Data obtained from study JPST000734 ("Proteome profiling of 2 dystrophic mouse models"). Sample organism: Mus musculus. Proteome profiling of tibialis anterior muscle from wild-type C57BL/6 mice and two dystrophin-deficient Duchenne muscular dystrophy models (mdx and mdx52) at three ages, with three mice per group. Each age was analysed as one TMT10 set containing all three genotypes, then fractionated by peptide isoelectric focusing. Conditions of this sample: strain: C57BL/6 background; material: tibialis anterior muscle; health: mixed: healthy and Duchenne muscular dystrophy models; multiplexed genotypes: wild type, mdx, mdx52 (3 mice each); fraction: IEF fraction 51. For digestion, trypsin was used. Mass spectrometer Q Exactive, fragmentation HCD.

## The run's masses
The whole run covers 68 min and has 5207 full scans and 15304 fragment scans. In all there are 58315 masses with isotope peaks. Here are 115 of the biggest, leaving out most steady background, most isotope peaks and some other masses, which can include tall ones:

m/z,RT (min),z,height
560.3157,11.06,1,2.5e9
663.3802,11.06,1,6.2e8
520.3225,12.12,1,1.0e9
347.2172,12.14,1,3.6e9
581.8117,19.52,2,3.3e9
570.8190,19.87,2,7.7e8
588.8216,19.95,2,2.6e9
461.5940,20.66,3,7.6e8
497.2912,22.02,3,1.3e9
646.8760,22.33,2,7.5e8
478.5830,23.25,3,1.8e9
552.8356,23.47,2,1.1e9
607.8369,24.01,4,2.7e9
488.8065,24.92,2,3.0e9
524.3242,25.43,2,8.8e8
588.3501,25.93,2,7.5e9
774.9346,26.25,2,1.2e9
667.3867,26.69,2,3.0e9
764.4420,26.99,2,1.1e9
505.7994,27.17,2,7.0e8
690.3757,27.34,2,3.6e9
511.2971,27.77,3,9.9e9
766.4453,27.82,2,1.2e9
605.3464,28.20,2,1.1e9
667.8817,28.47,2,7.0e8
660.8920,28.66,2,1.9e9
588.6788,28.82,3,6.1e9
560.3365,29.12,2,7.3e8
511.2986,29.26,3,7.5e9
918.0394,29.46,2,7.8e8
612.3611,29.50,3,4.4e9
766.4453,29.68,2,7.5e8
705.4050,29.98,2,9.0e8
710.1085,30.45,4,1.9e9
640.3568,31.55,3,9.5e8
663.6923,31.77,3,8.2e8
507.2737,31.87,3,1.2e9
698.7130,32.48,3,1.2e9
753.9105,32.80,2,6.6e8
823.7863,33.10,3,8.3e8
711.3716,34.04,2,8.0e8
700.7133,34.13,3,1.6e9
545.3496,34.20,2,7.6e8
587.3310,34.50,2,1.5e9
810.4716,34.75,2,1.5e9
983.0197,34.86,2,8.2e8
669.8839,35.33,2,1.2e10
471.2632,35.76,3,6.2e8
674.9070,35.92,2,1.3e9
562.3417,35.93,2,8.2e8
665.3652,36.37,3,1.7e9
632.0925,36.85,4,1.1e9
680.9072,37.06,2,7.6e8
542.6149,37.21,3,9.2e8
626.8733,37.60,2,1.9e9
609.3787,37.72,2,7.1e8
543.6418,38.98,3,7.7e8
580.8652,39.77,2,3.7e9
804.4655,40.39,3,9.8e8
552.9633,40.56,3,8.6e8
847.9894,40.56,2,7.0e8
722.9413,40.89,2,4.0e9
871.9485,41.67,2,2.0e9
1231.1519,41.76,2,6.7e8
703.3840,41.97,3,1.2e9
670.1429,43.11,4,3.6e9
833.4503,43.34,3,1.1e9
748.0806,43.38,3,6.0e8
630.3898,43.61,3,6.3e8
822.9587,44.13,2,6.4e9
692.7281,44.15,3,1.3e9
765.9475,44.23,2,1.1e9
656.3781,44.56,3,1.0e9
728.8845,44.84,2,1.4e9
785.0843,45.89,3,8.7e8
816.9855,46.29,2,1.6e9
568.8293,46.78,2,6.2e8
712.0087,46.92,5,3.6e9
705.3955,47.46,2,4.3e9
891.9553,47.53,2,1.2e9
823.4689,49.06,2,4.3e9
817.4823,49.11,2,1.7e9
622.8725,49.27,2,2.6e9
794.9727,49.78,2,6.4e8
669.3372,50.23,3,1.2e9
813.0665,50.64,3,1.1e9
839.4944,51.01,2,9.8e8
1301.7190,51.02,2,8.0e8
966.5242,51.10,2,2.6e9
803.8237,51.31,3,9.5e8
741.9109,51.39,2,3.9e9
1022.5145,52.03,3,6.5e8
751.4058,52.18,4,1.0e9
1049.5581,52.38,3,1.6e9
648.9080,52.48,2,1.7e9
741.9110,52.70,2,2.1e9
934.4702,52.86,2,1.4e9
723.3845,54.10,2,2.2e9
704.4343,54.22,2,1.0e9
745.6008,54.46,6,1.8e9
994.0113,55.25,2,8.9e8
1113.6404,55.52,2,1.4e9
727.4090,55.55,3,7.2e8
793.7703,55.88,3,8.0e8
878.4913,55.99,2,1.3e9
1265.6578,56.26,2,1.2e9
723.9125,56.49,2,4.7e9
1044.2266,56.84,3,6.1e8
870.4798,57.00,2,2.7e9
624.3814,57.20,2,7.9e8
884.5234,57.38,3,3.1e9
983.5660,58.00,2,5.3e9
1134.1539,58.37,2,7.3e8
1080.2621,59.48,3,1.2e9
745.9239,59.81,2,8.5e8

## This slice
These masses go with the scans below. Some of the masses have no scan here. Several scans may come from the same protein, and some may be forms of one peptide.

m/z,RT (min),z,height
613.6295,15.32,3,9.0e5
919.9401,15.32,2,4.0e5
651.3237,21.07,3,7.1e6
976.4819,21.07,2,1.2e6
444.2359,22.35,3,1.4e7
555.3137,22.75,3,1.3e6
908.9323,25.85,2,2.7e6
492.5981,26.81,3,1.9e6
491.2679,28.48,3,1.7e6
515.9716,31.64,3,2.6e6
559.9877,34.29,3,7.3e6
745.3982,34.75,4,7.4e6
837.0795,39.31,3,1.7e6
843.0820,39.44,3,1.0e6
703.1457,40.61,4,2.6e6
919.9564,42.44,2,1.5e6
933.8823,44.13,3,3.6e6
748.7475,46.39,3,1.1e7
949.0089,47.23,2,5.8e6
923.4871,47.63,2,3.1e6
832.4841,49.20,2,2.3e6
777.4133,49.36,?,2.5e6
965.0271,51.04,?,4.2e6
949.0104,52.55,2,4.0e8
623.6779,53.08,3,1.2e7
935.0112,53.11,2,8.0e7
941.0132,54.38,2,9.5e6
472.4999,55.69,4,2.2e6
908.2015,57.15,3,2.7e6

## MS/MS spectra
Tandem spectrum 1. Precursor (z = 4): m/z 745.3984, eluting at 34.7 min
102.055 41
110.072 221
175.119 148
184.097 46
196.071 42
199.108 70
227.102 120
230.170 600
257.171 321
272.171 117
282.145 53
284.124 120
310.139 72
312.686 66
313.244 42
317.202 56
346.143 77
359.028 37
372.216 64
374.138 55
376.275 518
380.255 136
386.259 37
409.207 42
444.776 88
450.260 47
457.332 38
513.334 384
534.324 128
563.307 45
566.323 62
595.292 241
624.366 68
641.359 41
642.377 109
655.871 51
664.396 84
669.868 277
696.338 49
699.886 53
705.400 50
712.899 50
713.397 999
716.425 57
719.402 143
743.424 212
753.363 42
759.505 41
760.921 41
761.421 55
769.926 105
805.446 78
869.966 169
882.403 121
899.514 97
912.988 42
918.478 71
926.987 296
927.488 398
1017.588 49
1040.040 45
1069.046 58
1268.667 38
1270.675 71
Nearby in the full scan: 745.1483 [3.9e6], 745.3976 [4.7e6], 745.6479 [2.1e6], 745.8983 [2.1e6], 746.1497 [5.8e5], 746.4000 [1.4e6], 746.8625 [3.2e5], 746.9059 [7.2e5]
Labelled peaks: {"376.275": "y1 +K[TMT6plex]", "513.334": "y2 +H", "257.171": "y2 2+", "642.377": "y3 +E", "743.424": "y4 +T", "372.216": "y4 2+", "899.514": "y6 +GV", "450.260": "y6 2+", "563.307": "y8 2+ +PE", "761.421": "y17 3+", "317.202": "b1 +[TMT6plex]-S", "595.292": "b3 +YD", "696.338": "b4 +T", "753.363": "b5 +G", "882.403": "b6 +E", "669.868": "b8 2+ +VK[TMT6plex]", "719.402": "b9 2+ +V", "769.926": "b10 2+ +T", "805.446": "b11 2+ +A", "869.966": "b12 2+ +E", "926.987": "b13 2+ +N", "1040.040": "b15 2+ +PE", "624.366": "y3-H2O", "312.686": "y3-H2O 2+", "760.921": "b10-H2O 2+", "918.478": "b13-NH3 2+", "199.108": "int PE-CO", "227.102": "int PE", "284.124": "int PEG", "457.332": "int VK[TMT6plex]", "102.055": "Imm-E", "110.072": "Imm-H", "230.170": "cleaved tag", "927.488": "b13 2+ iso1"}
Likeliest peptide: [TMT6plex]-SYDTGEVK[TMT6plex]VTAENPEGVTEHK[TMT6plex] at M+1
Posterior probability: 99%

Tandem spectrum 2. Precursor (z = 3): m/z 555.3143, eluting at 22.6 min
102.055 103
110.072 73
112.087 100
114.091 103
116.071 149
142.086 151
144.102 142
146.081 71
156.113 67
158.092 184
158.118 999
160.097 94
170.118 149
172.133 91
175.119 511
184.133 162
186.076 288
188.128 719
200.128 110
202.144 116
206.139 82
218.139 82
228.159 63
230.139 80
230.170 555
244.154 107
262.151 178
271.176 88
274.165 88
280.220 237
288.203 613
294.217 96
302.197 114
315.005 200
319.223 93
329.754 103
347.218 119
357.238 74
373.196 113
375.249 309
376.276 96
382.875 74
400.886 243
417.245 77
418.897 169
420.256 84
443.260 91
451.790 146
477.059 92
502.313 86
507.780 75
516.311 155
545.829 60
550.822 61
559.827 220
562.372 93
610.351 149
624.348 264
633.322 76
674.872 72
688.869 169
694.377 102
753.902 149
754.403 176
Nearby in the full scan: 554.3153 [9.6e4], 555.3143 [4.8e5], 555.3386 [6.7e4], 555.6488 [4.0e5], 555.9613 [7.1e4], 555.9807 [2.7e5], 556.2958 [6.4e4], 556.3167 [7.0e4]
Labelled peaks: {"175.119": "y1 +R", "288.203": "y2 +L", "417.245": "y3 +E", "633.322": "y5 +SE", "294.217": "b1 2+ +[TMT6plex]-K[TMT6plex]", "451.790": "b4 2+ +VSE", "516.311": "b5 2+ +E", "559.827": "b6 2+ +S", "624.348": "b7 2+ +E", "688.869": "b8 2+ +E", "158.092": "y1-NH3", "271.176": "y2-NH3", "550.822": "b6-H2O 2+", "102.055": "Imm-E", "112.087": "Imm-R-NH3", "230.170": "cleaved tag"}
Likeliest peptide: [TMT6plex]-K[TMT6plex]VSEESEELR
Posterior probability: 99%

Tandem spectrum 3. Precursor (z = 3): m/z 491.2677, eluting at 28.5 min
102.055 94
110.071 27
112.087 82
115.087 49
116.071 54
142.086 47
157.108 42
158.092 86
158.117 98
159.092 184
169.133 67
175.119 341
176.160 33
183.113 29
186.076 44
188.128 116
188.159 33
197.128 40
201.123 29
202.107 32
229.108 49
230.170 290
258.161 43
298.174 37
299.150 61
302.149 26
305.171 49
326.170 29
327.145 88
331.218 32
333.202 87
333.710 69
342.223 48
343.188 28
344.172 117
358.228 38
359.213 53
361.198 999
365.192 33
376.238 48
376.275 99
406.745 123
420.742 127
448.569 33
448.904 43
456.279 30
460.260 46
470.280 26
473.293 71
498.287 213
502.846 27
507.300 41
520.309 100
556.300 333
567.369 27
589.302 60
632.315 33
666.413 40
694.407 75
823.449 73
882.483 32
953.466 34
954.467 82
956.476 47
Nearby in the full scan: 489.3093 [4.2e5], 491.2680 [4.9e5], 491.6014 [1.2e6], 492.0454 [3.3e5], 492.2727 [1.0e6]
Labelled peaks: {"175.119": "y1 +R", "361.198": "y2 +W", "632.315": "y5 +VGD", "359.213": "b1 +[TMT6plex]-E", "258.161": "b2 2+ +R", "420.742": "b5 2+ +PVE", "470.280": "b6 2+ +V", "556.300": "b8 2+ +GD", "157.108": "y1-H2O", "158.092": "y1-NH3", "343.188": "y2-H2O", "344.172": "y2-NH3", "498.287": "b2-NH3", "298.174": "b3-NH3 2+", "694.407": "b4-NH3", "823.449": "b5-NH3", "331.218": "a1", "169.133": "int PV-CO", "197.128": "int PV", "326.170": "int PVE", "102.055": "Imm-E", "112.087": "Imm-R-NH3", "159.092": "Imm-W", "230.170": "cleaved tag"}
Likeliest peptide: [TMT6plex]-ERPVEVGDWR
Posterior probability: 99%

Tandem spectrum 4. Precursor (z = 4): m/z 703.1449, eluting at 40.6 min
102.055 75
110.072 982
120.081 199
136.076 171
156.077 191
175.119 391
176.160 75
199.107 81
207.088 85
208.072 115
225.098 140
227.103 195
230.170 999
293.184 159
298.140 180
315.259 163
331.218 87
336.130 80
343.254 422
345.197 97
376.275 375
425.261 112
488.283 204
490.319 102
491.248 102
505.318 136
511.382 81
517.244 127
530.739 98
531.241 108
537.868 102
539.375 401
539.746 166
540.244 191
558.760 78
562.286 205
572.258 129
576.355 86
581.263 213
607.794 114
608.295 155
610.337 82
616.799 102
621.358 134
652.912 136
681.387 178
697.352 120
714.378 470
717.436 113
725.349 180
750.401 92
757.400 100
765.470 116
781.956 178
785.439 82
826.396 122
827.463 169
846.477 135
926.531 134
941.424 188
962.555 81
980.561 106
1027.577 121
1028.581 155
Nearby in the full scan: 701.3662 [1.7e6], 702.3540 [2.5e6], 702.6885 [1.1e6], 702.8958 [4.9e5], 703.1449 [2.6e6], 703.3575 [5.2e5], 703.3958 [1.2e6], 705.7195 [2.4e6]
Labelled peaks: {"376.275": "y1 +K[TMT6plex]", "505.318": "y2 +E", "537.868": "y5 2+ +LVK[TMT6plex]", "652.912": "y7 2+ +TE", "717.436": "y8 2+ +E", "781.956": "y9 2+ +E", "846.477": "y10 2+ +E", "610.337": "y11 3+ +H", "757.400": "y16 3+", "343.254": "b1 +[TMT6plex]-L", "539.375": "b3 +PV", "765.470": "b5 +PE", "980.561": "b8 +AGS", "962.555": "b8-H2O", "315.259": "a1", "511.382": "a3", "298.140": "int PEA", "102.055": "Imm-E", "110.072": "Imm-H", "230.170": "cleaved tag"}
Likeliest peptide: [TMT6plex]-LPVPEAGSHEEETELVK[TMT6plex]EK[TMT6plex] at M+1
Posterior probability: 99%

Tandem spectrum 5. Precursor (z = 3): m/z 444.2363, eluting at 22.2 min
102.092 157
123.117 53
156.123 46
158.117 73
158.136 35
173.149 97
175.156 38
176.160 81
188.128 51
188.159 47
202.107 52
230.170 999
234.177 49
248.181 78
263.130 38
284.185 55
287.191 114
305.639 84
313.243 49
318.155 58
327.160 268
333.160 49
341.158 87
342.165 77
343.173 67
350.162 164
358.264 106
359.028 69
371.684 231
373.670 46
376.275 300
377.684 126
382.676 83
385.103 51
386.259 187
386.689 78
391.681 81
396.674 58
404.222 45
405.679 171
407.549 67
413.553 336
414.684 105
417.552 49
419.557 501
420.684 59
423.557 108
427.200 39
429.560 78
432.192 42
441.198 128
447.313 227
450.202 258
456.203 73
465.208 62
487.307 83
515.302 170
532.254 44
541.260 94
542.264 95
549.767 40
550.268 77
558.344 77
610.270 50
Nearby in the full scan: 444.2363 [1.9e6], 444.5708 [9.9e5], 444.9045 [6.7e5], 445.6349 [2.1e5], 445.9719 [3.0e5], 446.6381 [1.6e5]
Labelled peaks: {"376.275": "y1 +K[TMT6plex]", "447.313": "y2 +A", "343.173": "y4 2+ +AE[Cation:Ca]", "386.689": "y5 2+ +S", "358.264": "y1-H2O", "377.684": "y5-H2O 2+", "230.170": "cleaved tag"}
Likeliest peptide: [TMT6plex]-TVESAEAK[TMT6plex] with a calcium ion in place of two protons (+37.947 Da) (unlocalised)
Posterior probability: 40%

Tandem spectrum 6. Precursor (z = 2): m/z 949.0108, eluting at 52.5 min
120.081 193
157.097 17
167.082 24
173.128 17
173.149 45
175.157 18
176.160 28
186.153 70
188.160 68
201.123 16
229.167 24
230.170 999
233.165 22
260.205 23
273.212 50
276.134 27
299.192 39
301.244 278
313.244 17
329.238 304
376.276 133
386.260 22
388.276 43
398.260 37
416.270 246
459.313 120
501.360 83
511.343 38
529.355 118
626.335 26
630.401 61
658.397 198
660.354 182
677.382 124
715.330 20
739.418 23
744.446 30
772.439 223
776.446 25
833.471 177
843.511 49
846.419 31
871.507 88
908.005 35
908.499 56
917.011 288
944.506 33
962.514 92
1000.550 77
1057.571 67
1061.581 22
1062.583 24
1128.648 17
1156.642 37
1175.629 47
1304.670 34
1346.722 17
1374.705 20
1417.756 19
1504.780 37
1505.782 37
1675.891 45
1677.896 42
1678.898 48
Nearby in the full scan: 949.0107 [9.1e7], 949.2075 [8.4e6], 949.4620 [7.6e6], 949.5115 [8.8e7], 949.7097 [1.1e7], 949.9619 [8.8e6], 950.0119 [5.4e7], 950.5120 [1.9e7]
Labelled peaks: {"376.276": "y1 +K[TMT6plex]", "329.238": "b1 +[TMT6plex]-V", "416.270": "b2 +S", "529.355": "b3 +L", "658.397": "b4 +E", "772.439": "b5 +N", "871.507": "b6 +V", "1000.550": "b7 +E", "1057.571": "b8 +G", "1156.642": "b9 +V", "1374.705": "b10 +W[Dioxidation]", "459.313": "y2-CH4SO", "677.382": "y3-CH4SO", "776.446": "y4-CH4SO", "833.471": "y5-CH4SO", "962.514": "y6-CH4SO", "1061.581": "y7-CH4SO", "1175.629": "y8-CH4SO", "1304.670": "y9-CH4SO", "1417.756": "y10-CH4SO", "1504.780": "y11-CH4SO", "398.260": "b2-H2O", "511.343": "b3-H2O", "301.244": "a1", "388.276": "a2", "501.360": "a3", "630.401": "a4", "744.446": "a5", "843.511": "a6", "1128.648": "a9", "1346.722": "a10", "917.011": "p-CH4SO 2+", "230.170": "cleaved tag", "1062.583": "y7-CH4SO iso1", "1505.782": "y11-CH4SO iso1"}
Likeliest peptide: [TMT6plex]-VSLENVEGVW[Dioxidation]M[Oxidation]K[TMT6plex]
Posterior probability: 90%

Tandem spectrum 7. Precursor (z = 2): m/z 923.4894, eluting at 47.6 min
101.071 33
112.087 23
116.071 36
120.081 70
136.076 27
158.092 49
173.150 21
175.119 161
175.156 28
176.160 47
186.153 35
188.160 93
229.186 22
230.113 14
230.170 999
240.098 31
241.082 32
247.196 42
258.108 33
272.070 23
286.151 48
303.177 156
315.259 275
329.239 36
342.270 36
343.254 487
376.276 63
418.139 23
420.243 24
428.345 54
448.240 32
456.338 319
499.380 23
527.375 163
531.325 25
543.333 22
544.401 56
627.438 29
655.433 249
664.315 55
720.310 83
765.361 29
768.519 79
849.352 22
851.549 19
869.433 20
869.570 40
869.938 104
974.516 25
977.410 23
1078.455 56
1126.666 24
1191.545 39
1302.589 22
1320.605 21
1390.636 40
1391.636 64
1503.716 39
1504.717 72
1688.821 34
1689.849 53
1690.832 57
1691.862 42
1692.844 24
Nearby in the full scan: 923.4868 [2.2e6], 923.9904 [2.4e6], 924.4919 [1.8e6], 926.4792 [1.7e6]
Labelled peaks: {"175.119": "y1 +R", "303.177": "y2 +Q", "720.310": "y5 +C[Carbamidomethyl]QE", "849.352": "y6 +E", "977.410": "y7 +Q", "1078.455": "y8 +T", "1191.545": "y9 +L", "1390.636": "y11 +AQ", "1503.716": "y12 +L", "343.254": "b1 +[TMT6plex]-L", "456.338": "b2 +L", "527.375": "b3 +A", "655.433": "b4 +Q", "768.519": "b5 +L", "869.570": "b6 +T", "1126.666": "b8 +QE", "158.092": "y1-NH3", "286.151": "y2-NH3", "851.549": "b6-H2O", "315.259": "a1", "428.345": "a2", "499.380": "a3", "627.438": "a4", "230.113": "int TQ", "240.098": "int QE-H2O", "258.108": "int QE", "418.139": "int QEC[Carbamidomethyl]", "101.071": "Imm-Q", "112.087": "Imm-R-NH3", "230.170": "cleaved tag", "1391.636": "y11 iso1"}
Likeliest peptide: [TMT6plex]-LLAQLTQEC[Carbamidomethyl]QEQR
Posterior probability: 99%

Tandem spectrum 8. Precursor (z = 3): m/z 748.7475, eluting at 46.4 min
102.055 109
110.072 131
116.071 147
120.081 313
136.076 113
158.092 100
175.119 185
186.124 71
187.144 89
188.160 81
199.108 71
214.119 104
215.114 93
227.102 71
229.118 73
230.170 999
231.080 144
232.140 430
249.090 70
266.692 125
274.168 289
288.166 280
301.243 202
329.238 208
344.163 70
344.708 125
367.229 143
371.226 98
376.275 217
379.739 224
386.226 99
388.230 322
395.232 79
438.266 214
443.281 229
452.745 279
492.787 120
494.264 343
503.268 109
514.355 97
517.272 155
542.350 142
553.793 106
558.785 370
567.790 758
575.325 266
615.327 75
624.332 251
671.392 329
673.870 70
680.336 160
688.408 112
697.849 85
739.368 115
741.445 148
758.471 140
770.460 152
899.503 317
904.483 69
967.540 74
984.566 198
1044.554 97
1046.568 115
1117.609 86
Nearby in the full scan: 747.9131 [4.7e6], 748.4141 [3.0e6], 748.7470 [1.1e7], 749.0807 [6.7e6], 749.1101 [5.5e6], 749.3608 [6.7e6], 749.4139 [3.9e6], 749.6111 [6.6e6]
Labelled peaks: {"376.275": "y1 +K[TMT6plex]", "266.692": "y2 2+ +R", "758.471": "y4 +PE", "379.739": "y4 2+", "984.566": "y6 +PE", "492.787": "y6 2+", "329.238": "b1 +[TMT6plex]-V", "443.281": "b2 +N", "542.350": "b3 +V", "671.392": "b4 +E", "770.460": "b5 +V", "899.503": "b6 +E", "1046.568": "b7 +F", "1117.609": "b8 +A", "741.445": "y4-NH3", "371.226": "y4-NH3 2+", "967.540": "y6-NH3", "301.243": "a1", "514.355": "a3", "102.055": "Imm-E", "120.081": "Imm-F", "230.170": "cleaved tag"}
Likeliest peptide: [TMT6plex]-VNVEVEFAE[Methyl]PEPERK[TMT6plex]
Posterior probability: 90%

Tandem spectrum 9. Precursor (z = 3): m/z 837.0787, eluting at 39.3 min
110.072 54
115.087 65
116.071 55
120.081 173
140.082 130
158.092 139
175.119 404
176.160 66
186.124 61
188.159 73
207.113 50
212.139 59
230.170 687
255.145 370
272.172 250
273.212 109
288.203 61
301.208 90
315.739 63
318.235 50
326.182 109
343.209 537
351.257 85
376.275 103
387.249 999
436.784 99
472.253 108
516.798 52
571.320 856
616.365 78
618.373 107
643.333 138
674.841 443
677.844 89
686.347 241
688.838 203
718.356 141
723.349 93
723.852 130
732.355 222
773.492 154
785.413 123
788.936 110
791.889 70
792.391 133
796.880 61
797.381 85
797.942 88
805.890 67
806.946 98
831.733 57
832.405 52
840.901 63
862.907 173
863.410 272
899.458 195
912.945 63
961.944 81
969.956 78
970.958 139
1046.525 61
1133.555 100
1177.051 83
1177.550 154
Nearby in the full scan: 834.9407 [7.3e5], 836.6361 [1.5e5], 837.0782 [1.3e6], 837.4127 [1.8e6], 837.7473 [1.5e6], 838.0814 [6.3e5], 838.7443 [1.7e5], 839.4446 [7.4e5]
Labelled peaks: {"175.119": "y1 +R", "272.172": "y2 +P", "343.209": "y3 +A", "472.253": "y4 +E", "571.320": "y5 +V", "686.347": "y6 +D", "785.413": "y7 +V", "899.458": "y8 +N", "1046.525": "y9 +F", "1133.555": "y10 +S", "301.208": "b1 +[TMT6plex]-A", "773.492": "b3 +K[TMT6plex]D", "387.249": "b3 2+", "436.784": "b4 2+ +V", "516.798": "b5 2+ +C[Carbamidomethyl]", "688.838": "b8 2+ +D[Dehydrated]SC[Carbamidomethyl]", "732.355": "b9 2+ +S", "805.890": "b10 2+ +F", "862.907": "b11 2+ +N", "969.956": "b13 2+ +VD", "158.092": "y1-NH3", "255.145": "y2-NH3", "326.182": "y3-NH3", "723.349": "b9-H2O 2+", "796.880": "b10-H2O 2+", "797.381": "b10-NH3 2+", "273.212": "a1", "120.081": "Imm-F", "230.170": "cleaved tag", "723.852": "b9-H2O 2+ iso1", "863.410": "b11 2+ iso1"}
Likeliest peptide: [TMT6plex]-AK[TMT6plex]DVC[Carbamidomethyl]D[Dehydrated]SC[Carbamidomethyl]SFNVDVEAPR
Posterior probability: 65%
Competing matches: [TMT6plex]-AK[TMT6plex]DVC[Carbamidomethyl]DS[Dehydrated]C[Carbamidomethyl]SFNVDVEAPR, probability 25%
The peaks do not settle the modification site.

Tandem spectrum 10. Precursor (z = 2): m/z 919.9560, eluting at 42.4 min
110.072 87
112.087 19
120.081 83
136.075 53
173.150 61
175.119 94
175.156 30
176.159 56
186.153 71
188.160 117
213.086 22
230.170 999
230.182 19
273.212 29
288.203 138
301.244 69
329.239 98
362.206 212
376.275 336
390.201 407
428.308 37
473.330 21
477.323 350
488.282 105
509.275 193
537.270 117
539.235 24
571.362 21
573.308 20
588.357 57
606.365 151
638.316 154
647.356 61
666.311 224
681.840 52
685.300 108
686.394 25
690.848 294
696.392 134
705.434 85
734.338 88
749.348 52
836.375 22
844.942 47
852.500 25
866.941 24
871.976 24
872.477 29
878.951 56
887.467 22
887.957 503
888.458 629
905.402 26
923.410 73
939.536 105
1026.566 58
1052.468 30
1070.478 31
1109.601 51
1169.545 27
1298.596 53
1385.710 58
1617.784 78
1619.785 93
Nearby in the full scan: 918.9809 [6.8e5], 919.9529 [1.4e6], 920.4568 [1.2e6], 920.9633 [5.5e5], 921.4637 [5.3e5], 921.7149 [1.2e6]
Labelled peaks: {"376.275": "y1 +K[TMT6plex]", "477.323": "y2 +T", "606.365": "y3 +E", "705.434": "y4 +V", "852.500": "y5 +F", "939.536": "y6 +S", "1026.566": "y7 +S", "390.201": "b1 +[TMT6plex]-C[Carbamidomethyl]", "537.270": "b2 +F", "666.311": "b3 +E", "588.357": "y3-H2O", "1109.601": "y8-CH4SO", "1385.710": "y10-CH4SO", "749.348": "b4-CH4SO", "836.375": "b5-CH4SO", "923.410": "b6-CH4SO", "1070.478": "b7-CH4SO", "1169.545": "b8-CH4SO", "1298.596": "b9-CH4SO", "362.206": "a1", "509.275": "a2", "638.316": "a3", "887.957": "p-CH4SO 2+", "120.081": "Imm-F", "230.170": "cleaved tag", "888.458": "p-CH4SO 2+ iso1"}
Likeliest peptide: [TMT6plex]-C[Carbamidomethyl]FEM[Oxidation]SSFVETK[TMT6plex]
Posterior probability: 99%

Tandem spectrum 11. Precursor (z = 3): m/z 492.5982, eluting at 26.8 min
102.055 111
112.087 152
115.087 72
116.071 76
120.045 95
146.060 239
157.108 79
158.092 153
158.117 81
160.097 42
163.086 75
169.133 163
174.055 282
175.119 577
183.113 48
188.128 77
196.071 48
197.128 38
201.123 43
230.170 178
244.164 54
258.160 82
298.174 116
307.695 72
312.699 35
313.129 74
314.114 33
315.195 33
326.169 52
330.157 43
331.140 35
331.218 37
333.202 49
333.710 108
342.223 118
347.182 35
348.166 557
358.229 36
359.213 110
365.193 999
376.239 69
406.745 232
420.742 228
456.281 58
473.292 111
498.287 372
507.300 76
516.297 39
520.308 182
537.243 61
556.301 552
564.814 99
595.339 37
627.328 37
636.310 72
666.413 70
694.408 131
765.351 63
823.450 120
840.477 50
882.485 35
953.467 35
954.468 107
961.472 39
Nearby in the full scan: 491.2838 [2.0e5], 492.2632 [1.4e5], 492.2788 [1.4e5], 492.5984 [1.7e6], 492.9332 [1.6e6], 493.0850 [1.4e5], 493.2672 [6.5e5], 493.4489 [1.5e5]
Compared with scan 3, this peptide measures about 3.99 Da heavier. Recurring here: scan 3's b1, b2 2+, b5 2+, b8 2+ and y1. Shifted by that mass: scan 3's y2 to 365.193, y5 to 636.310.
Labelled peaks: {"175.119": "y1 +R", "365.193": "y2 +W[Trp->Kynurenin]", "537.243": "y4 +GD", "636.310": "y5 +V", "765.351": "y6 +E", "961.472": "y8 +PV", "359.213": "b1 +[TMT6plex]-E", "258.160": "b2 2+ +R", "840.477": "b5 +PVE", "420.742": "b5 2+", "556.301": "b8 2+ +VGD", "157.108": "y1-H2O", "158.092": "y1-NH3", "347.182": "y2-H2O", "348.166": "y2-NH3", "498.287": "b2-NH3", "595.339": "b3-NH3", "298.174": "b3-NH3 2+", "694.408": "b4-NH3", "823.450": "b5-NH3", "331.218": "a1", "169.133": "int PV-CO", "197.128": "int PV", "326.169": "int PVE", "102.055": "Imm-E", "112.087": "Imm-R-NH3", "230.170": "cleaved tag"}
Likeliest peptide: [TMT6plex]-ERPVEVGDW[Trp->Kynurenin]R
Posterior probability: 90%

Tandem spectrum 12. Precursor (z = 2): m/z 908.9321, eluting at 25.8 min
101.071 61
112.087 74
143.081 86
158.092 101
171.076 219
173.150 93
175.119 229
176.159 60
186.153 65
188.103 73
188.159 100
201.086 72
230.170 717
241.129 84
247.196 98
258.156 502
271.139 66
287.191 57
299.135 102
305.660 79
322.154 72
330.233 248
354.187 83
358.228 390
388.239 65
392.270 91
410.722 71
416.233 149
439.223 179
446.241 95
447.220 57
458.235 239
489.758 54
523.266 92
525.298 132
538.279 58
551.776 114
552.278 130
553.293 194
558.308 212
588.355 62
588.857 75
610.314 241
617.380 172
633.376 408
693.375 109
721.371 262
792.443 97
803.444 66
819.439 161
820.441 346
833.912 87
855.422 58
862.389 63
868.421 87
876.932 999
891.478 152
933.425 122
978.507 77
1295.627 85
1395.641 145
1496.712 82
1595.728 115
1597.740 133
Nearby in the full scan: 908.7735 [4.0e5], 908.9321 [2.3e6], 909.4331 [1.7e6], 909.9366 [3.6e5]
Labelled peaks: {"175.119": "y1 +R", "322.154": "y2 +M[Oxidation]", "358.228": "b1 +[TMT6plex]-Q", "558.308": "b3 +E[Methyl]G", "721.371": "b4 +Y", "820.441": "b5 +V", "891.478": "b6 +A", "978.507": "b7 +S", "1295.627": "b10 +STE", "158.092": "y1-NH3", "258.156": "y2-CH4SO", "458.235": "y4-CH4SO", "862.389": "y8-CH4SO", "933.425": "y9-CH4SO", "1395.641": "y13-CH4SO", "330.233": "a1", "693.375": "a4", "792.443": "a5", "876.932": "p-CH4SO 2+", "101.071": "Imm-Q", "112.087": "Imm-R-NH3", "230.170": "cleaved tag"}
Likeliest peptide: [TMT6plex]-QE[Methyl]GYVASSTEAEM[Oxidation]R
Posterior probability: 90%

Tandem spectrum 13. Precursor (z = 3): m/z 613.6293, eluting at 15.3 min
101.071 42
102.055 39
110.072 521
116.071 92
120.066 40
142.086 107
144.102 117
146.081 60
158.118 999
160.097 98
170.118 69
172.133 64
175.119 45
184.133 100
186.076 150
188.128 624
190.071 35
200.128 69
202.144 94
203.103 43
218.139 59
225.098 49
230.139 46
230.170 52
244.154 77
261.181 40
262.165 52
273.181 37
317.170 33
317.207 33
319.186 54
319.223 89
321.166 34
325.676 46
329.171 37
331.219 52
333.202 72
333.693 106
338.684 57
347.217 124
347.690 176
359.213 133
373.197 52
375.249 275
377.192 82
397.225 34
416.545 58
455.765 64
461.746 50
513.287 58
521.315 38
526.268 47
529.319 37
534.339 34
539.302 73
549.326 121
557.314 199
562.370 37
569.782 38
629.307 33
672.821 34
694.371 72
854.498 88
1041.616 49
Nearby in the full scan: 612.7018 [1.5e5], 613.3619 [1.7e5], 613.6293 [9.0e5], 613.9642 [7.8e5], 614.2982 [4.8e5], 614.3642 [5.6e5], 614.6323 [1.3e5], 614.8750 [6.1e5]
Labelled peaks: {"120.066": "y1 +T", "359.213": "b1 +[TMT6plex]-E", "557.314": "b3 +PT", "694.371": "b4 +H", "347.690": "b4 2+", "397.225": "b5 2+ +V", "461.746": "b6 2+ +E", "526.268": "b7 2+ +E", "569.782": "b8 2+ +S", "102.055": "y1-H2O", "203.103": "y2-H2O", "539.302": "b3-H2O", "338.684": "b4-H2O 2+", "629.307": "b9-H2O 2+", "672.821": "b10-H2O 2+", "331.219": "a1", "529.319": "a3", "101.071": "Imm-Q", "110.072": "Imm-H", "230.170": "cleaved tag"}
Likeliest peptide: [TMT6plex]-EPTHVEESHSQQTT
Posterior probability: 99%

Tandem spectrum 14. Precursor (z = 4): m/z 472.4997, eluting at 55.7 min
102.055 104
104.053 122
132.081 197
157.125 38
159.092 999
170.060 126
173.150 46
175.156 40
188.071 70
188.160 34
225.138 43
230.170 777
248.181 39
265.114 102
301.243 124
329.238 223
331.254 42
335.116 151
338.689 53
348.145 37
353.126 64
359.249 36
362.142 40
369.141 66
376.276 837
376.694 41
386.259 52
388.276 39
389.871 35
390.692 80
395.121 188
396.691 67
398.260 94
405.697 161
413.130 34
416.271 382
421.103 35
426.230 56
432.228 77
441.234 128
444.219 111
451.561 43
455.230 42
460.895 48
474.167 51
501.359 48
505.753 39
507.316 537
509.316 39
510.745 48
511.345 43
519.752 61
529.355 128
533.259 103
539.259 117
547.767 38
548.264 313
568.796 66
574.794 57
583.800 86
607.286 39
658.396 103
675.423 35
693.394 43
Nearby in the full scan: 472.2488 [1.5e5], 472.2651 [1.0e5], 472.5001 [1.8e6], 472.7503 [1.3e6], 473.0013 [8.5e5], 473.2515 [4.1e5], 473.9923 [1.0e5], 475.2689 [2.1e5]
Against scan 6, the neutral mass is about 10.04 Da lighter. Shared peaks include that scan's b1, b2, b3, b4 and y1.
Labelled peaks: {"376.276": "y1 +K[TMT6plex]", "507.316": "y2 +M", "693.394": "y3 +W", "329.238": "b1 +[TMT6plex]-V", "416.271": "b2 +S", "529.355": "b3 +L", "658.396": "b4 +E", "359.249": "y1-NH3", "338.689": "y3-NH3 2+", "398.260": "b2-H2O", "511.345": "b3-H2O", "301.243": "a1", "388.276": "a2", "501.359": "a3", "102.055": "Imm-E", "104.053": "Imm-M", "159.092": "Imm-W", "230.170": "cleaved tag"}
Likeliest peptide: [TMT6plex]-VSLENVEGVWMK[TMT6plex] + a calcium ion in place of two protons (+37.947 Da) (site open)
Posterior probability: 90%

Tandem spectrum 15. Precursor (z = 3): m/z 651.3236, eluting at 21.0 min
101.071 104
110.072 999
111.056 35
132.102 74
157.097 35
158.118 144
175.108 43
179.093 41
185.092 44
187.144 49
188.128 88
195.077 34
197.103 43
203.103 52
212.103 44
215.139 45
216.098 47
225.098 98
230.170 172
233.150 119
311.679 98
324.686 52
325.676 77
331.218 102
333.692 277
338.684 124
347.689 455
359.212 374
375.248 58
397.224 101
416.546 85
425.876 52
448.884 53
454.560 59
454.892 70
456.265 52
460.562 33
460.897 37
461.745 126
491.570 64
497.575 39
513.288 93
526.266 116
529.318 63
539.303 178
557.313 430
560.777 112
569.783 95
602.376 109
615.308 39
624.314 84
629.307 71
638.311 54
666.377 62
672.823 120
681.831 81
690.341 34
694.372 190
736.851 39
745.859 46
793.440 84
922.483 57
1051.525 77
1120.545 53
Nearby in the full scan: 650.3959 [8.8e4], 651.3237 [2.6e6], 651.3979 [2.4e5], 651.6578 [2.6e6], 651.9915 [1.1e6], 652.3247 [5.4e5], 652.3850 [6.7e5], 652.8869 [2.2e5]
Compared with scan 13, this peptide measures about 113.08 Da heavier. Recurring here: scan 13's b1, b3, b4, b4 2+, b5 2+, b6 2+, b7 2+ and b8 2+. Shifted by that mass: that scan's y1 to 233.150 (y2 here).
Labelled peaks: {"132.102": "y1 +L", "233.150": "y2 +T", "359.212": "b1 +[TMT6plex]-E", "456.265": "b2 +P", "557.313": "b3 +T", "694.372": "b4 +H", "347.689": "b4 2+", "793.440": "b5 +V", "397.224": "b5 2+", "922.483": "b6 +E", "461.745": "b6 2+", "1051.525": "b7 +E", "526.266": "b7 2+", "569.783": "b8 2+ +S", "638.311": "b9 2+ +H", "681.831": "b10 2+ +S", "745.859": "b11 2+ +Q", "215.139": "y2-H2O", "539.303": "b3-H2O", "338.684": "b4-H2O 2+", "1120.545": "b8-H2O", "560.777": "b8-H2O 2+", "629.307": "b9-H2O 2+", "672.823": "b10-H2O 2+", "736.851": "b11-H2O 2+", "331.218": "a1", "529.318": "a3", "666.377": "a4", "175.108": "int TT-CO", "185.092": "int TT-H2O", "197.103": "int SH-CO", "203.103": "int TT", "216.098": "int SQ", "225.098": "int SH", "101.071": "Imm-Q", "110.072": "Imm-H", "230.170": "cleaved tag"}
Likeliest peptide: [TMT6plex]-EPTHVEESHSQQTTL
Posterior probability: 99%

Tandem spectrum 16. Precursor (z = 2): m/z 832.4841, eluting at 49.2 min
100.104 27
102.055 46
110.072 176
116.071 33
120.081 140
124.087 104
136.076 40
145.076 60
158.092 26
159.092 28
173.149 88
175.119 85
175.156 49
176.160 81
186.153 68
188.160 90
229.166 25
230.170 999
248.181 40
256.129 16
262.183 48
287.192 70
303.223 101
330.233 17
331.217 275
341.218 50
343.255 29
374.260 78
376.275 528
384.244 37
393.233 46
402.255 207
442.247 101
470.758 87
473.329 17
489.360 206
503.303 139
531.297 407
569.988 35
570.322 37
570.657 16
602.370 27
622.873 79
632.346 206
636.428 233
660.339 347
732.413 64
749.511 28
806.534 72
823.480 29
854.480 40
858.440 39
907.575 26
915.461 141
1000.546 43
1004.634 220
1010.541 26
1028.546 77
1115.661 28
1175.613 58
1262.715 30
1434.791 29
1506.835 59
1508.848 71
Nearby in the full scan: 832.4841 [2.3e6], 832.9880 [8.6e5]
Labelled peaks: {"376.275": "y1 +K[TMT6plex]", "489.360": "y2 +L", "636.428": "y3 +F", "749.511": "y4 +I", "806.534": "y5 +G", "907.575": "y6 +T", "1004.634": "y7 +P", "1262.715": "y9 +EE", "331.217": "b1 +[TMT6plex]-T", "402.255": "b2 +A", "531.297": "b3 +E", "660.339": "b4 +E", "858.440": "b6 +PT", "915.461": "b7 +G", "1028.546": "b8 +I", "1175.613": "b9 +F", "1115.661": "y8-H2O", "384.244": "b2-H2O", "1010.541": "b8-H2O", "303.223": "a1", "374.260": "a2", "503.303": "a3", "632.346": "a4", "1000.546": "a8", "823.480": "p-H2O 2+", "256.129": "int PTG", "102.055": "Imm-E", "120.081": "Imm-F", "230.170": "cleaved tag"}
Likeliest peptide: [TMT6plex]-TAEEPTGIFLK[TMT6plex]
Posterior probability: 99%

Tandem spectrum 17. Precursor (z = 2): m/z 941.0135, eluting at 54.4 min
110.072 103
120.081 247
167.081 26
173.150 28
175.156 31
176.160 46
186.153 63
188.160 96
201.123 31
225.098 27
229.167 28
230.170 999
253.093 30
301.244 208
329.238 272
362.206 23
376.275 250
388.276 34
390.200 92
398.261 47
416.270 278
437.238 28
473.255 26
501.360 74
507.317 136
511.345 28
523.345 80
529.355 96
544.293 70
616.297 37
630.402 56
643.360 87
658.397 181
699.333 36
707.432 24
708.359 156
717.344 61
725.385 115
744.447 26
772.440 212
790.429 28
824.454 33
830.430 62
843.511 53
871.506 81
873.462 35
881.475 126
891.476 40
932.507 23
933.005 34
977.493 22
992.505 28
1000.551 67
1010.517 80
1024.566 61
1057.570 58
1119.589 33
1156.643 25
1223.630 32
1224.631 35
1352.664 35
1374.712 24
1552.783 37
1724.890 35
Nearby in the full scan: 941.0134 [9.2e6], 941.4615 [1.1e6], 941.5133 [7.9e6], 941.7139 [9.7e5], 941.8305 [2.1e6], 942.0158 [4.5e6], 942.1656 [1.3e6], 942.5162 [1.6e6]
Against scan 6, this peptide measures about 15.99 Da lighter. The peaks in common include that scan's b4, b5, b6, b7, b8, b9, b10 and y1.
Labelled peaks: {"376.275": "y1 +K[TMT6plex]", "507.317": "y2 +M", "725.385": "y3 +W[Dioxidation]", "824.454": "y4 +V", "881.475": "y5 +G", "1010.517": "y6 +E", "1223.630": "y8 +NV", "1352.664": "y9 +E", "1552.783": "y11 +SL", "329.238": "b1 +[TMT6plex]-V", "416.270": "b2 +S", "529.355": "b3 +L", "658.397": "b4 +E", "772.440": "b5 +N", "871.506": "b6 +V", "1000.551": "b7 +E", "1057.570": "b8 +G", "1156.643": "b9 +V", "1374.712": "b10 +W[Dioxidation]", "708.359": "y3-NH3", "992.505": "y6-H2O", "398.261": "b2-H2O", "511.345": "b3-H2O", "301.244": "a1", "388.276": "a2", "501.360": "a3", "630.402": "a4", "744.447": "a5", "843.511": "a6", "932.507": "p-NH3 2+", "201.123": "int SL", "230.170": "cleaved tag", "933.005": "p-NH3 2+ iso1", "1224.631": "y8 iso1"}
Likeliest peptide: [TMT6plex]-VSLENVEGVW[Dioxidation]MK[TMT6plex]
Posterior probability: 90%

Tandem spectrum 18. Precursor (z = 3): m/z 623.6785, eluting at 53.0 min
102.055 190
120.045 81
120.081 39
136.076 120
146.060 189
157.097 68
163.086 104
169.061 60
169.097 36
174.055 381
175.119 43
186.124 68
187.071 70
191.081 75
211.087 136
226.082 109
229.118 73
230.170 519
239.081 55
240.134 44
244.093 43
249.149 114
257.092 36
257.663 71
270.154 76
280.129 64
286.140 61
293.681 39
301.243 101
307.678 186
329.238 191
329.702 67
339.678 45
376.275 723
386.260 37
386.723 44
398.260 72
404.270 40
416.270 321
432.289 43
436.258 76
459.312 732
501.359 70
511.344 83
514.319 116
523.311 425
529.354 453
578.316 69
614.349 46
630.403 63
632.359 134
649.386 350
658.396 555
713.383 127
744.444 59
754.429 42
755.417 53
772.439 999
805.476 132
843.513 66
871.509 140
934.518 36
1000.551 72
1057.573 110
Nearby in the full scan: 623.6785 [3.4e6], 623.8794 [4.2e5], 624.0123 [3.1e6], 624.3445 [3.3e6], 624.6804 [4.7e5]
Relative to scan 6, the neutral mass is about 27.99 Da lighter. Recurring here: scan 6's b2, b3, b4, b5, b6, b7, b8 and y1.
Labelled peaks: {"376.275": "y1 +K[TMT6plex]", "523.311": "y2 +M[Oxidation]", "713.383": "y3 +W[Trp->Kynurenin]", "329.238": "b1 +[TMT6plex]-V", "416.270": "b2 +S", "529.354": "b3 +L", "658.396": "b4 +E", "772.439": "b5 +N", "871.509": "b6 +V", "1000.551": "b7 +E", "1057.573": "b8 +G", "459.312": "y2-CH4SO", "649.386": "y3-CH4SO", "805.476": "y5-CH4SO", "934.518": "y6-CH4SO", "398.260": "b2-H2O", "511.344": "b3-H2O", "754.429": "b5-H2O", "755.417": "b5-NH3", "301.243": "a1", "501.359": "a3", "630.403": "a4", "744.444": "a5", "843.513": "a6", "157.097": "int GV", "169.061": "int EG-H2O", "187.071": "int EG", "226.082": "int EN-H2O", "229.118": "int VE", "244.093": "int EN", "286.140": "int VEG", "102.055": "Imm-E", "230.170": "cleaved tag"}
Likeliest peptide: [TMT6plex]-VSLENVEGVW[Trp->Kynurenin]M[Oxidation]K[TMT6plex]
Posterior probability: 90%

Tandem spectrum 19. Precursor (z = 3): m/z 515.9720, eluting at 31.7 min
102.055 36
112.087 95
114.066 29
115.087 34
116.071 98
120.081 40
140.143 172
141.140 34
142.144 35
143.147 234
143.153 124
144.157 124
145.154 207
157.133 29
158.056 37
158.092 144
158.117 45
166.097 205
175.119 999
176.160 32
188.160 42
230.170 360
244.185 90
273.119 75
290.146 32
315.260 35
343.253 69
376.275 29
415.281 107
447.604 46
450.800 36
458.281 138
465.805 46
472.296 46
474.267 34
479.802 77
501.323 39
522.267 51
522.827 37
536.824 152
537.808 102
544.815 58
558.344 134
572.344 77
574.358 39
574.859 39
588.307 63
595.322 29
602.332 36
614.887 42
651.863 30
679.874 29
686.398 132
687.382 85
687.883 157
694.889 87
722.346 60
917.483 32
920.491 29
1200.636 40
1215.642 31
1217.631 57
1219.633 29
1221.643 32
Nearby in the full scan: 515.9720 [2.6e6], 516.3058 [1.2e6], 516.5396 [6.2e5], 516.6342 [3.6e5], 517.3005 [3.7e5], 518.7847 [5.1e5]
Labelled peaks: {"175.119": "y1 +R", "474.267": "y4 +AVE", "588.307": "y5 +N", "537.808": "y7 2+ +K[TMT6plex]E", "472.296": "b2 +[TMT6plex]-EI", "415.281": "b3 2+ +K[TMT6plex]", "479.802": "b4 2+ +E", "536.824": "b5 2+ +N", "572.344": "b6 2+ +A", "686.398": "b8 2+ +VE", "158.092": "y1-NH3", "102.055": "Imm-E", "112.087": "Imm-R-NH3", "230.170": "cleaved tag"}
Likeliest peptide: [TMT6plex]-EIK[TMT6plex]ENAVER
Posterior probability: 75%
Competing matches: [TMT6plex]-IEK[TMT6plex]ENAVER, probability 5%
The order of two neighbouring residues is in doubt.

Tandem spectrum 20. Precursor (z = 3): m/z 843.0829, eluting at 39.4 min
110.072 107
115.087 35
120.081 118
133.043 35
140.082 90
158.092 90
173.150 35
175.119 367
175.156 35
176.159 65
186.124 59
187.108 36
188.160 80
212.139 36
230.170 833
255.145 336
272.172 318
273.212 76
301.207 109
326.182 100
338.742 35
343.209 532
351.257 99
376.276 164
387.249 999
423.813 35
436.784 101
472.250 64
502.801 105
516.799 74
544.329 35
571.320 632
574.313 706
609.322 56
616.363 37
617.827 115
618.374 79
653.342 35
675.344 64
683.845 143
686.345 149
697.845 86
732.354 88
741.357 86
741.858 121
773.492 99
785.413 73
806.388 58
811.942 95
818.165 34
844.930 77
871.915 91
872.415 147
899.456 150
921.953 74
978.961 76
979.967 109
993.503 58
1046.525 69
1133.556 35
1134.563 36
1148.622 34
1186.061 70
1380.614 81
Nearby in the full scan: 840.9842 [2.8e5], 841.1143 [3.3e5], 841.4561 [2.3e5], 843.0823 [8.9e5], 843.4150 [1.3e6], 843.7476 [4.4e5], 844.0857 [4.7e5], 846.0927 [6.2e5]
Labelled peaks: {"175.119": "y1 +R", "272.172": "y2 +P", "343.209": "y3 +A", "472.250": "y4 +E", "571.320": "y5 +V", "686.345": "y6 +D", "785.413": "y7 +V", "899.456": "y8 +N", "1046.525": "y9 +F", "1133.556": "y10 +S", "1380.614": "y12 +SC[Carbamidomethyl]", "301.207": "b1 +[TMT6plex]-A", "773.492": "b3 +K[TMT6plex]D", "387.249": "b3 2+", "436.784": "b4 2+ +V", "516.799": "b5 2+ +C[Carbamidomethyl]", "574.313": "b6 2+ +D", "617.827": "b7 2+ +S", "697.845": "b8 2+ +C[Carbamidomethyl]", "741.357": "b9 2+ +S", "871.915": "b11 2+ +FN", "978.961": "b13 2+ +VD", "158.092": "y1-NH3", "255.145": "y2-NH3", "326.182": "y3-NH3", "732.354": "b9-H2O 2+", "273.212": "a1", "120.081": "Imm-F", "133.043": "Imm-C(cam)", "230.170": "cleaved tag", "741.858": "b9 2+ iso1", "872.415": "b11 2+ iso1", "1134.563": "y10 iso1"}
Likeliest peptide: [TMT6plex]-AK[TMT6plex]DVC[Carbamidomethyl]DSC[Carbamidomethyl]SFNVDVEAPR
Posterior probability: 99%

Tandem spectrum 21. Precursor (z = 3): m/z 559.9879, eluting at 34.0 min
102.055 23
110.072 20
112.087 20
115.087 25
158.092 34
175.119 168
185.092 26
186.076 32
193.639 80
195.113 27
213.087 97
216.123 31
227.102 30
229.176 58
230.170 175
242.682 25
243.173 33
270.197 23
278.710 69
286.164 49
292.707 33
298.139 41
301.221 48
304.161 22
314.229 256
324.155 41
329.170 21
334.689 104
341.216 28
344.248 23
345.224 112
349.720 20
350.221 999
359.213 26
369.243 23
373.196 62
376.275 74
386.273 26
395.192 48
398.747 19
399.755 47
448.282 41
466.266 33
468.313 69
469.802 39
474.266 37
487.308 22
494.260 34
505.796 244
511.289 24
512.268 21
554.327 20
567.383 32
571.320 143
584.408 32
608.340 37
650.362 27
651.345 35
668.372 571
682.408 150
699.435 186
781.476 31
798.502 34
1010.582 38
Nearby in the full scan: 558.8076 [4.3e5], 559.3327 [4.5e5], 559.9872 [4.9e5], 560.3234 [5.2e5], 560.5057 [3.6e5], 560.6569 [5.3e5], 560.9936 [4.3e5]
Labelled peaks: {"175.119": "y1 +R", "345.224": "y3 +AV", "474.266": "y4 +E", "571.320": "y5 +P", "286.164": "y5 2+", "668.372": "y6 +P", "334.689": "y6 2+", "386.273": "b1 +[TMT6plex]-R", "193.639": "b1 2+", "243.173": "b2 2+ +V", "584.408": "b3 +V", "292.707": "b3 2+", "699.435": "b4 +D", "350.221": "b4 2+", "798.502": "b5 +V", "399.755": "b5 2+", "448.282": "b6 2+ +P", "1010.582": "b7 +D", "505.796": "b7 2+", "554.327": "b8 2+ +P", "158.092": "y1-NH3", "650.362": "y6-H2O", "651.345": "y6-NH3", "468.313": "b2-NH3", "567.383": "b3-NH3", "682.408": "b4-NH3", "341.216": "b4-H2O 2+", "781.476": "b5-NH3", "185.092": "int PD-CO", "195.113": "int PP", "213.087": "int PD", "227.102": "int PE", "298.139": "int PEA", "324.155": "int PPE", "395.192": "int PPEA", "494.260": "int PPEAV", "102.055": "Imm-E", "112.087": "Imm-R-NH3", "230.170": "cleaved tag"}
Likeliest peptide: [TMT6plex]-RVVDVPDPPEAVR
Posterior probability: 99%

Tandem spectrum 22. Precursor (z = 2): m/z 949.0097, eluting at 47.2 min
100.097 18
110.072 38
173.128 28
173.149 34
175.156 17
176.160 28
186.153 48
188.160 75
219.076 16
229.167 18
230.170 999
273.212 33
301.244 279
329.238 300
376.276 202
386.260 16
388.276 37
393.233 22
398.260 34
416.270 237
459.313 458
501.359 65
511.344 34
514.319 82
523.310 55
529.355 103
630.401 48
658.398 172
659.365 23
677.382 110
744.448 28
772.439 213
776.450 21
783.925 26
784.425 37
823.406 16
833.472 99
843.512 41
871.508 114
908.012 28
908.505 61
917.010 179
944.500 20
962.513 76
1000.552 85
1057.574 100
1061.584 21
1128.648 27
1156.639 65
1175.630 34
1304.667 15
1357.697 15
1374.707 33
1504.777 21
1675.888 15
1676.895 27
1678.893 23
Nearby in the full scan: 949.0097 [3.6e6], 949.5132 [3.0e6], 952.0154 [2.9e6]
The same precursor as scan 6, but 5 min earlier. Recurring here: scan 6's b4, b5, b6, b7, b8, b9, b10 and y1.
Labelled peaks: {"376.276": "y1 +K[TMT6plex]", "523.310": "y2 +M[Oxidation]", "329.238": "b1 +[TMT6plex]-V", "416.270": "b2 +S", "529.355": "b3 +L", "658.398": "b4 +E", "772.439": "b5 +N", "871.508": "b6 +V", "1000.552": "b7 +E", "1057.574": "b8 +G", "1156.639": "b9 +V", "1374.707": "b10 +W[Dioxidation]", "459.313": "y2-CH4SO", "677.382": "y3-CH4SO", "776.450": "y4-CH4SO", "833.472": "y5-CH4SO", "962.513": "y6-CH4SO", "1061.584": "y7-CH4SO", "1175.630": "y8-CH4SO", "1304.667": "y9-CH4SO", "1504.777": "y11-CH4SO", "398.260": "b2-H2O", "511.344": "b3-H2O", "301.244": "a1", "388.276": "a2", "501.359": "a3", "630.401": "a4", "744.448": "a5", "843.512": "a6", "1128.648": "a9", "917.010": "p-CH4SO 2+", "230.170": "cleaved tag"}
Likeliest peptide: [TMT6plex]-VSLENVEGVW[Dioxidation]M[Oxidation]K[TMT6plex]
Posterior probability: 90%

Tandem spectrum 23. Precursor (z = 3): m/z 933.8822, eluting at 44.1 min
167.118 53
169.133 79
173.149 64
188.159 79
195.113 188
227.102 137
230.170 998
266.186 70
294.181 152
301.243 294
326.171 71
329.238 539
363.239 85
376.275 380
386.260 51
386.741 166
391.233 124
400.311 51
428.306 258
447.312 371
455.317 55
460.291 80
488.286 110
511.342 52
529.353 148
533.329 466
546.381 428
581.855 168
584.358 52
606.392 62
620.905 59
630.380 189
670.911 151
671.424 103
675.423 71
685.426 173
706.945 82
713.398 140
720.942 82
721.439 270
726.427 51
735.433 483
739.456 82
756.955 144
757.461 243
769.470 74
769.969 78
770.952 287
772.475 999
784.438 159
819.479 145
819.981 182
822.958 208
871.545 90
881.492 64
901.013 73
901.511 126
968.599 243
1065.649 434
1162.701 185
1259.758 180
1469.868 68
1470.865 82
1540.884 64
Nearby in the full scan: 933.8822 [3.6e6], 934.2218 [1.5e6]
Labelled peaks: {"376.275": "y1 +K[TMT6plex]", "447.312": "y2 +A", "546.381": "y3 +V", "675.423": "y4 +E", "772.475": "y5 +P", "386.741": "y5 2+", "871.545": "y6 +V", "968.599": "y7 +P", "1065.649": "y8 +P", "533.329": "y8 2+", "1162.701": "y9 +P", "581.855": "y9 2+", "1259.758": "y10 +P", "630.380": "y10 2+", "329.238": "b1 +[TMT6plex]-V", "428.306": "b2 +V", "529.353": "b3 +T", "757.461": "b4 +K[Succinyl]", "606.392": "b6 2+ +PK[TMT6plex]", "670.911": "b7 2+ +E", "1469.868": "b8 +E", "735.433": "b8 2+", "1540.884": "b9 +A", "770.952": "b9 2+", "819.479": "b10 2+ +P", "511.342": "b3-H2O", "739.456": "b4-H2O", "726.427": "b8-H2O 2+", "301.243": "a1", "400.311": "a2", "167.118": "int PP-CO", "195.113": "int PP", "227.102": "int PE", "294.181": "int PPV", "326.171": "int K[Succinyl]P", "391.233": "int PPPV", "455.317": "int PK[TMT6plex]", "488.286": "int PPPPV", "584.358": "int PK[TMT6plex]E", "713.398": "int PK[TMT6plex]EE", "784.438": "int PK[TMT6plex]EEA", "881.492": "int PK[TMT6plex]EEAP", "230.170": "cleaved tag", "819.981": "b10 2+ iso1", "1470.865": "b8 iso1"}
Likeliest peptide: [TMT6plex]-VVTK[Succinyl]PK[TMT6plex]EEAPPPPVPEVAK[TMT6plex]
Posterior probability: 90%

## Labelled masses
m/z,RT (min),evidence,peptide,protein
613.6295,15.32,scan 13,[TMT6plex]-EPTHVEESHSQQTT,Ttn
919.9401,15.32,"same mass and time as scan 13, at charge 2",[TMT6plex]-EPTHVEESHSQQTT,Ttn
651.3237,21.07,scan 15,[TMT6plex]-EPTHVEESHSQQTTL,Ttn
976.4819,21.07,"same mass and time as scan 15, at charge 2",[TMT6plex]-EPTHVEESHSQQTTL,Ttn
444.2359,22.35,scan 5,[TMT6plex]-TVESAEAK[TMT6plex] + a calcium ion in place of two protons (+37.947 Da) (site open) (only a guess),"a variant or close relative of Ttn, if the peptide is right"
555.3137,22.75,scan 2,[TMT6plex]-K[TMT6plex]VSEESEELR,Ttn
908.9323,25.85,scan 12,[TMT6plex]-QE[Methyl]GYVASSTEAEM[Oxidation]R,Ttn
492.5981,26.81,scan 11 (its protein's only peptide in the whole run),[TMT6plex]-ERPVEVGDW[Trp->Kynurenin]R,Tnni1 (rests on one peptide)
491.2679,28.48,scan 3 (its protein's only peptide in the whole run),[TMT6plex]-ERPVEVGDWR,Tnni1 (rests on one peptide)
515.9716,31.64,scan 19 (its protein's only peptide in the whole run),[TMT6plex]-EIK[TMT6plex]ENAVER (uncertain),"Ccdc83, if the peptide is right (rests on one peptide)"
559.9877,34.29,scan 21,[TMT6plex]-RVVDVPDPPEAVR,Mybpc2
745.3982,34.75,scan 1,[TMT6plex]-SYDTGEVK[TMT6plex]VTAENPEGVTEHK[TMT6plex] at M+1,Ttn
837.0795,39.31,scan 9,[TMT6plex]-AK[TMT6plex]DVC[Carbamidomethyl]D[Dehydrated]SC[Carbamidomethyl]SFNVDVEAPR (site uncertain),Mybpc2
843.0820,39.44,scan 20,[TMT6plex]-AK[TMT6plex]DVC[Carbamidomethyl]DSC[Carbamidomethyl]SFNVDVEAPR,Mybpc2
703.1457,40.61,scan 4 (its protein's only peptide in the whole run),[TMT6plex]-LPVPEAGSHEEETELVK[TMT6plex]EK[TMT6plex] at M+1,Tor1aip2 (rests on one peptide)
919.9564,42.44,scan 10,[TMT6plex]-C[Carbamidomethyl]FEM[Oxidation]SSFVETK[TMT6plex],Plcb3
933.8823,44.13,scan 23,[TMT6plex]-VVTK[Succinyl]PK[TMT6plex]EEAPPPPVPEVAK[TMT6plex],a variant or close relative of Ttn
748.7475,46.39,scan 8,[TMT6plex]-VNVEVEFAE[Methyl]PEPERK[TMT6plex],Ttn
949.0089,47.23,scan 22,[TMT6plex]-VSLENVEGVW[Dioxidation]M[Oxidation]K[TMT6plex],Ttn
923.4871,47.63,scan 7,[TMT6plex]-LLAQLTQEC[Carbamidomethyl]QEQR,Plcb3
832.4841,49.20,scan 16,[TMT6plex]-TAEEPTGIFLK[TMT6plex],Mybpc2
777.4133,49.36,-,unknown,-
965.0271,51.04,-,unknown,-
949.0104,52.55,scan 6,[TMT6plex]-VSLENVEGVW[Dioxidation]M[Oxidation]K[TMT6plex],Ttn
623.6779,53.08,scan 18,[TMT6plex]-VSLENVEGVW[Trp->Kynurenin]M[Oxidation]K[TMT6plex],Ttn
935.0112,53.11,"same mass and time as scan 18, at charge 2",[TMT6plex]-VSLENVEGVW[Trp->Kynurenin]M[Oxidation]K[TMT6plex],Ttn
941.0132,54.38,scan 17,[TMT6plex]-VSLENVEGVW[Dioxidation]MK[TMT6plex],Ttn
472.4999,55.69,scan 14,"[TMT6plex]-VSLENVEGVWMK[TMT6plex] plus a calcium ion in place of two protons (+37.947 Da), site not determined",Ttn
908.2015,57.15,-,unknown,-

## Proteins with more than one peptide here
- Scans 1, 2, 6, 8, 12, 13, 14, 15, 17, 18, 22 and 23: 8 peptides of Titin (Ttn, A2ASS6) or of its close relatives. Scan 5 may belong here too.
- Scans 7 and 10: 2 peptides of 1-phosphatidylinositol 4,5-bisphosphate phosphodiesterase beta-3 (Plcb3, P51432). These scans cover residues 615-625 and 1168-1180 of its 1234 residues.
- Scans 9, 16, 20 and 21: 3 peptides of Myosin-binding protein C, fast-type (Mybpc2, Q5XKE0). These scans cover residues 42-52, 136-153 and 629-641 of its 1136 residues.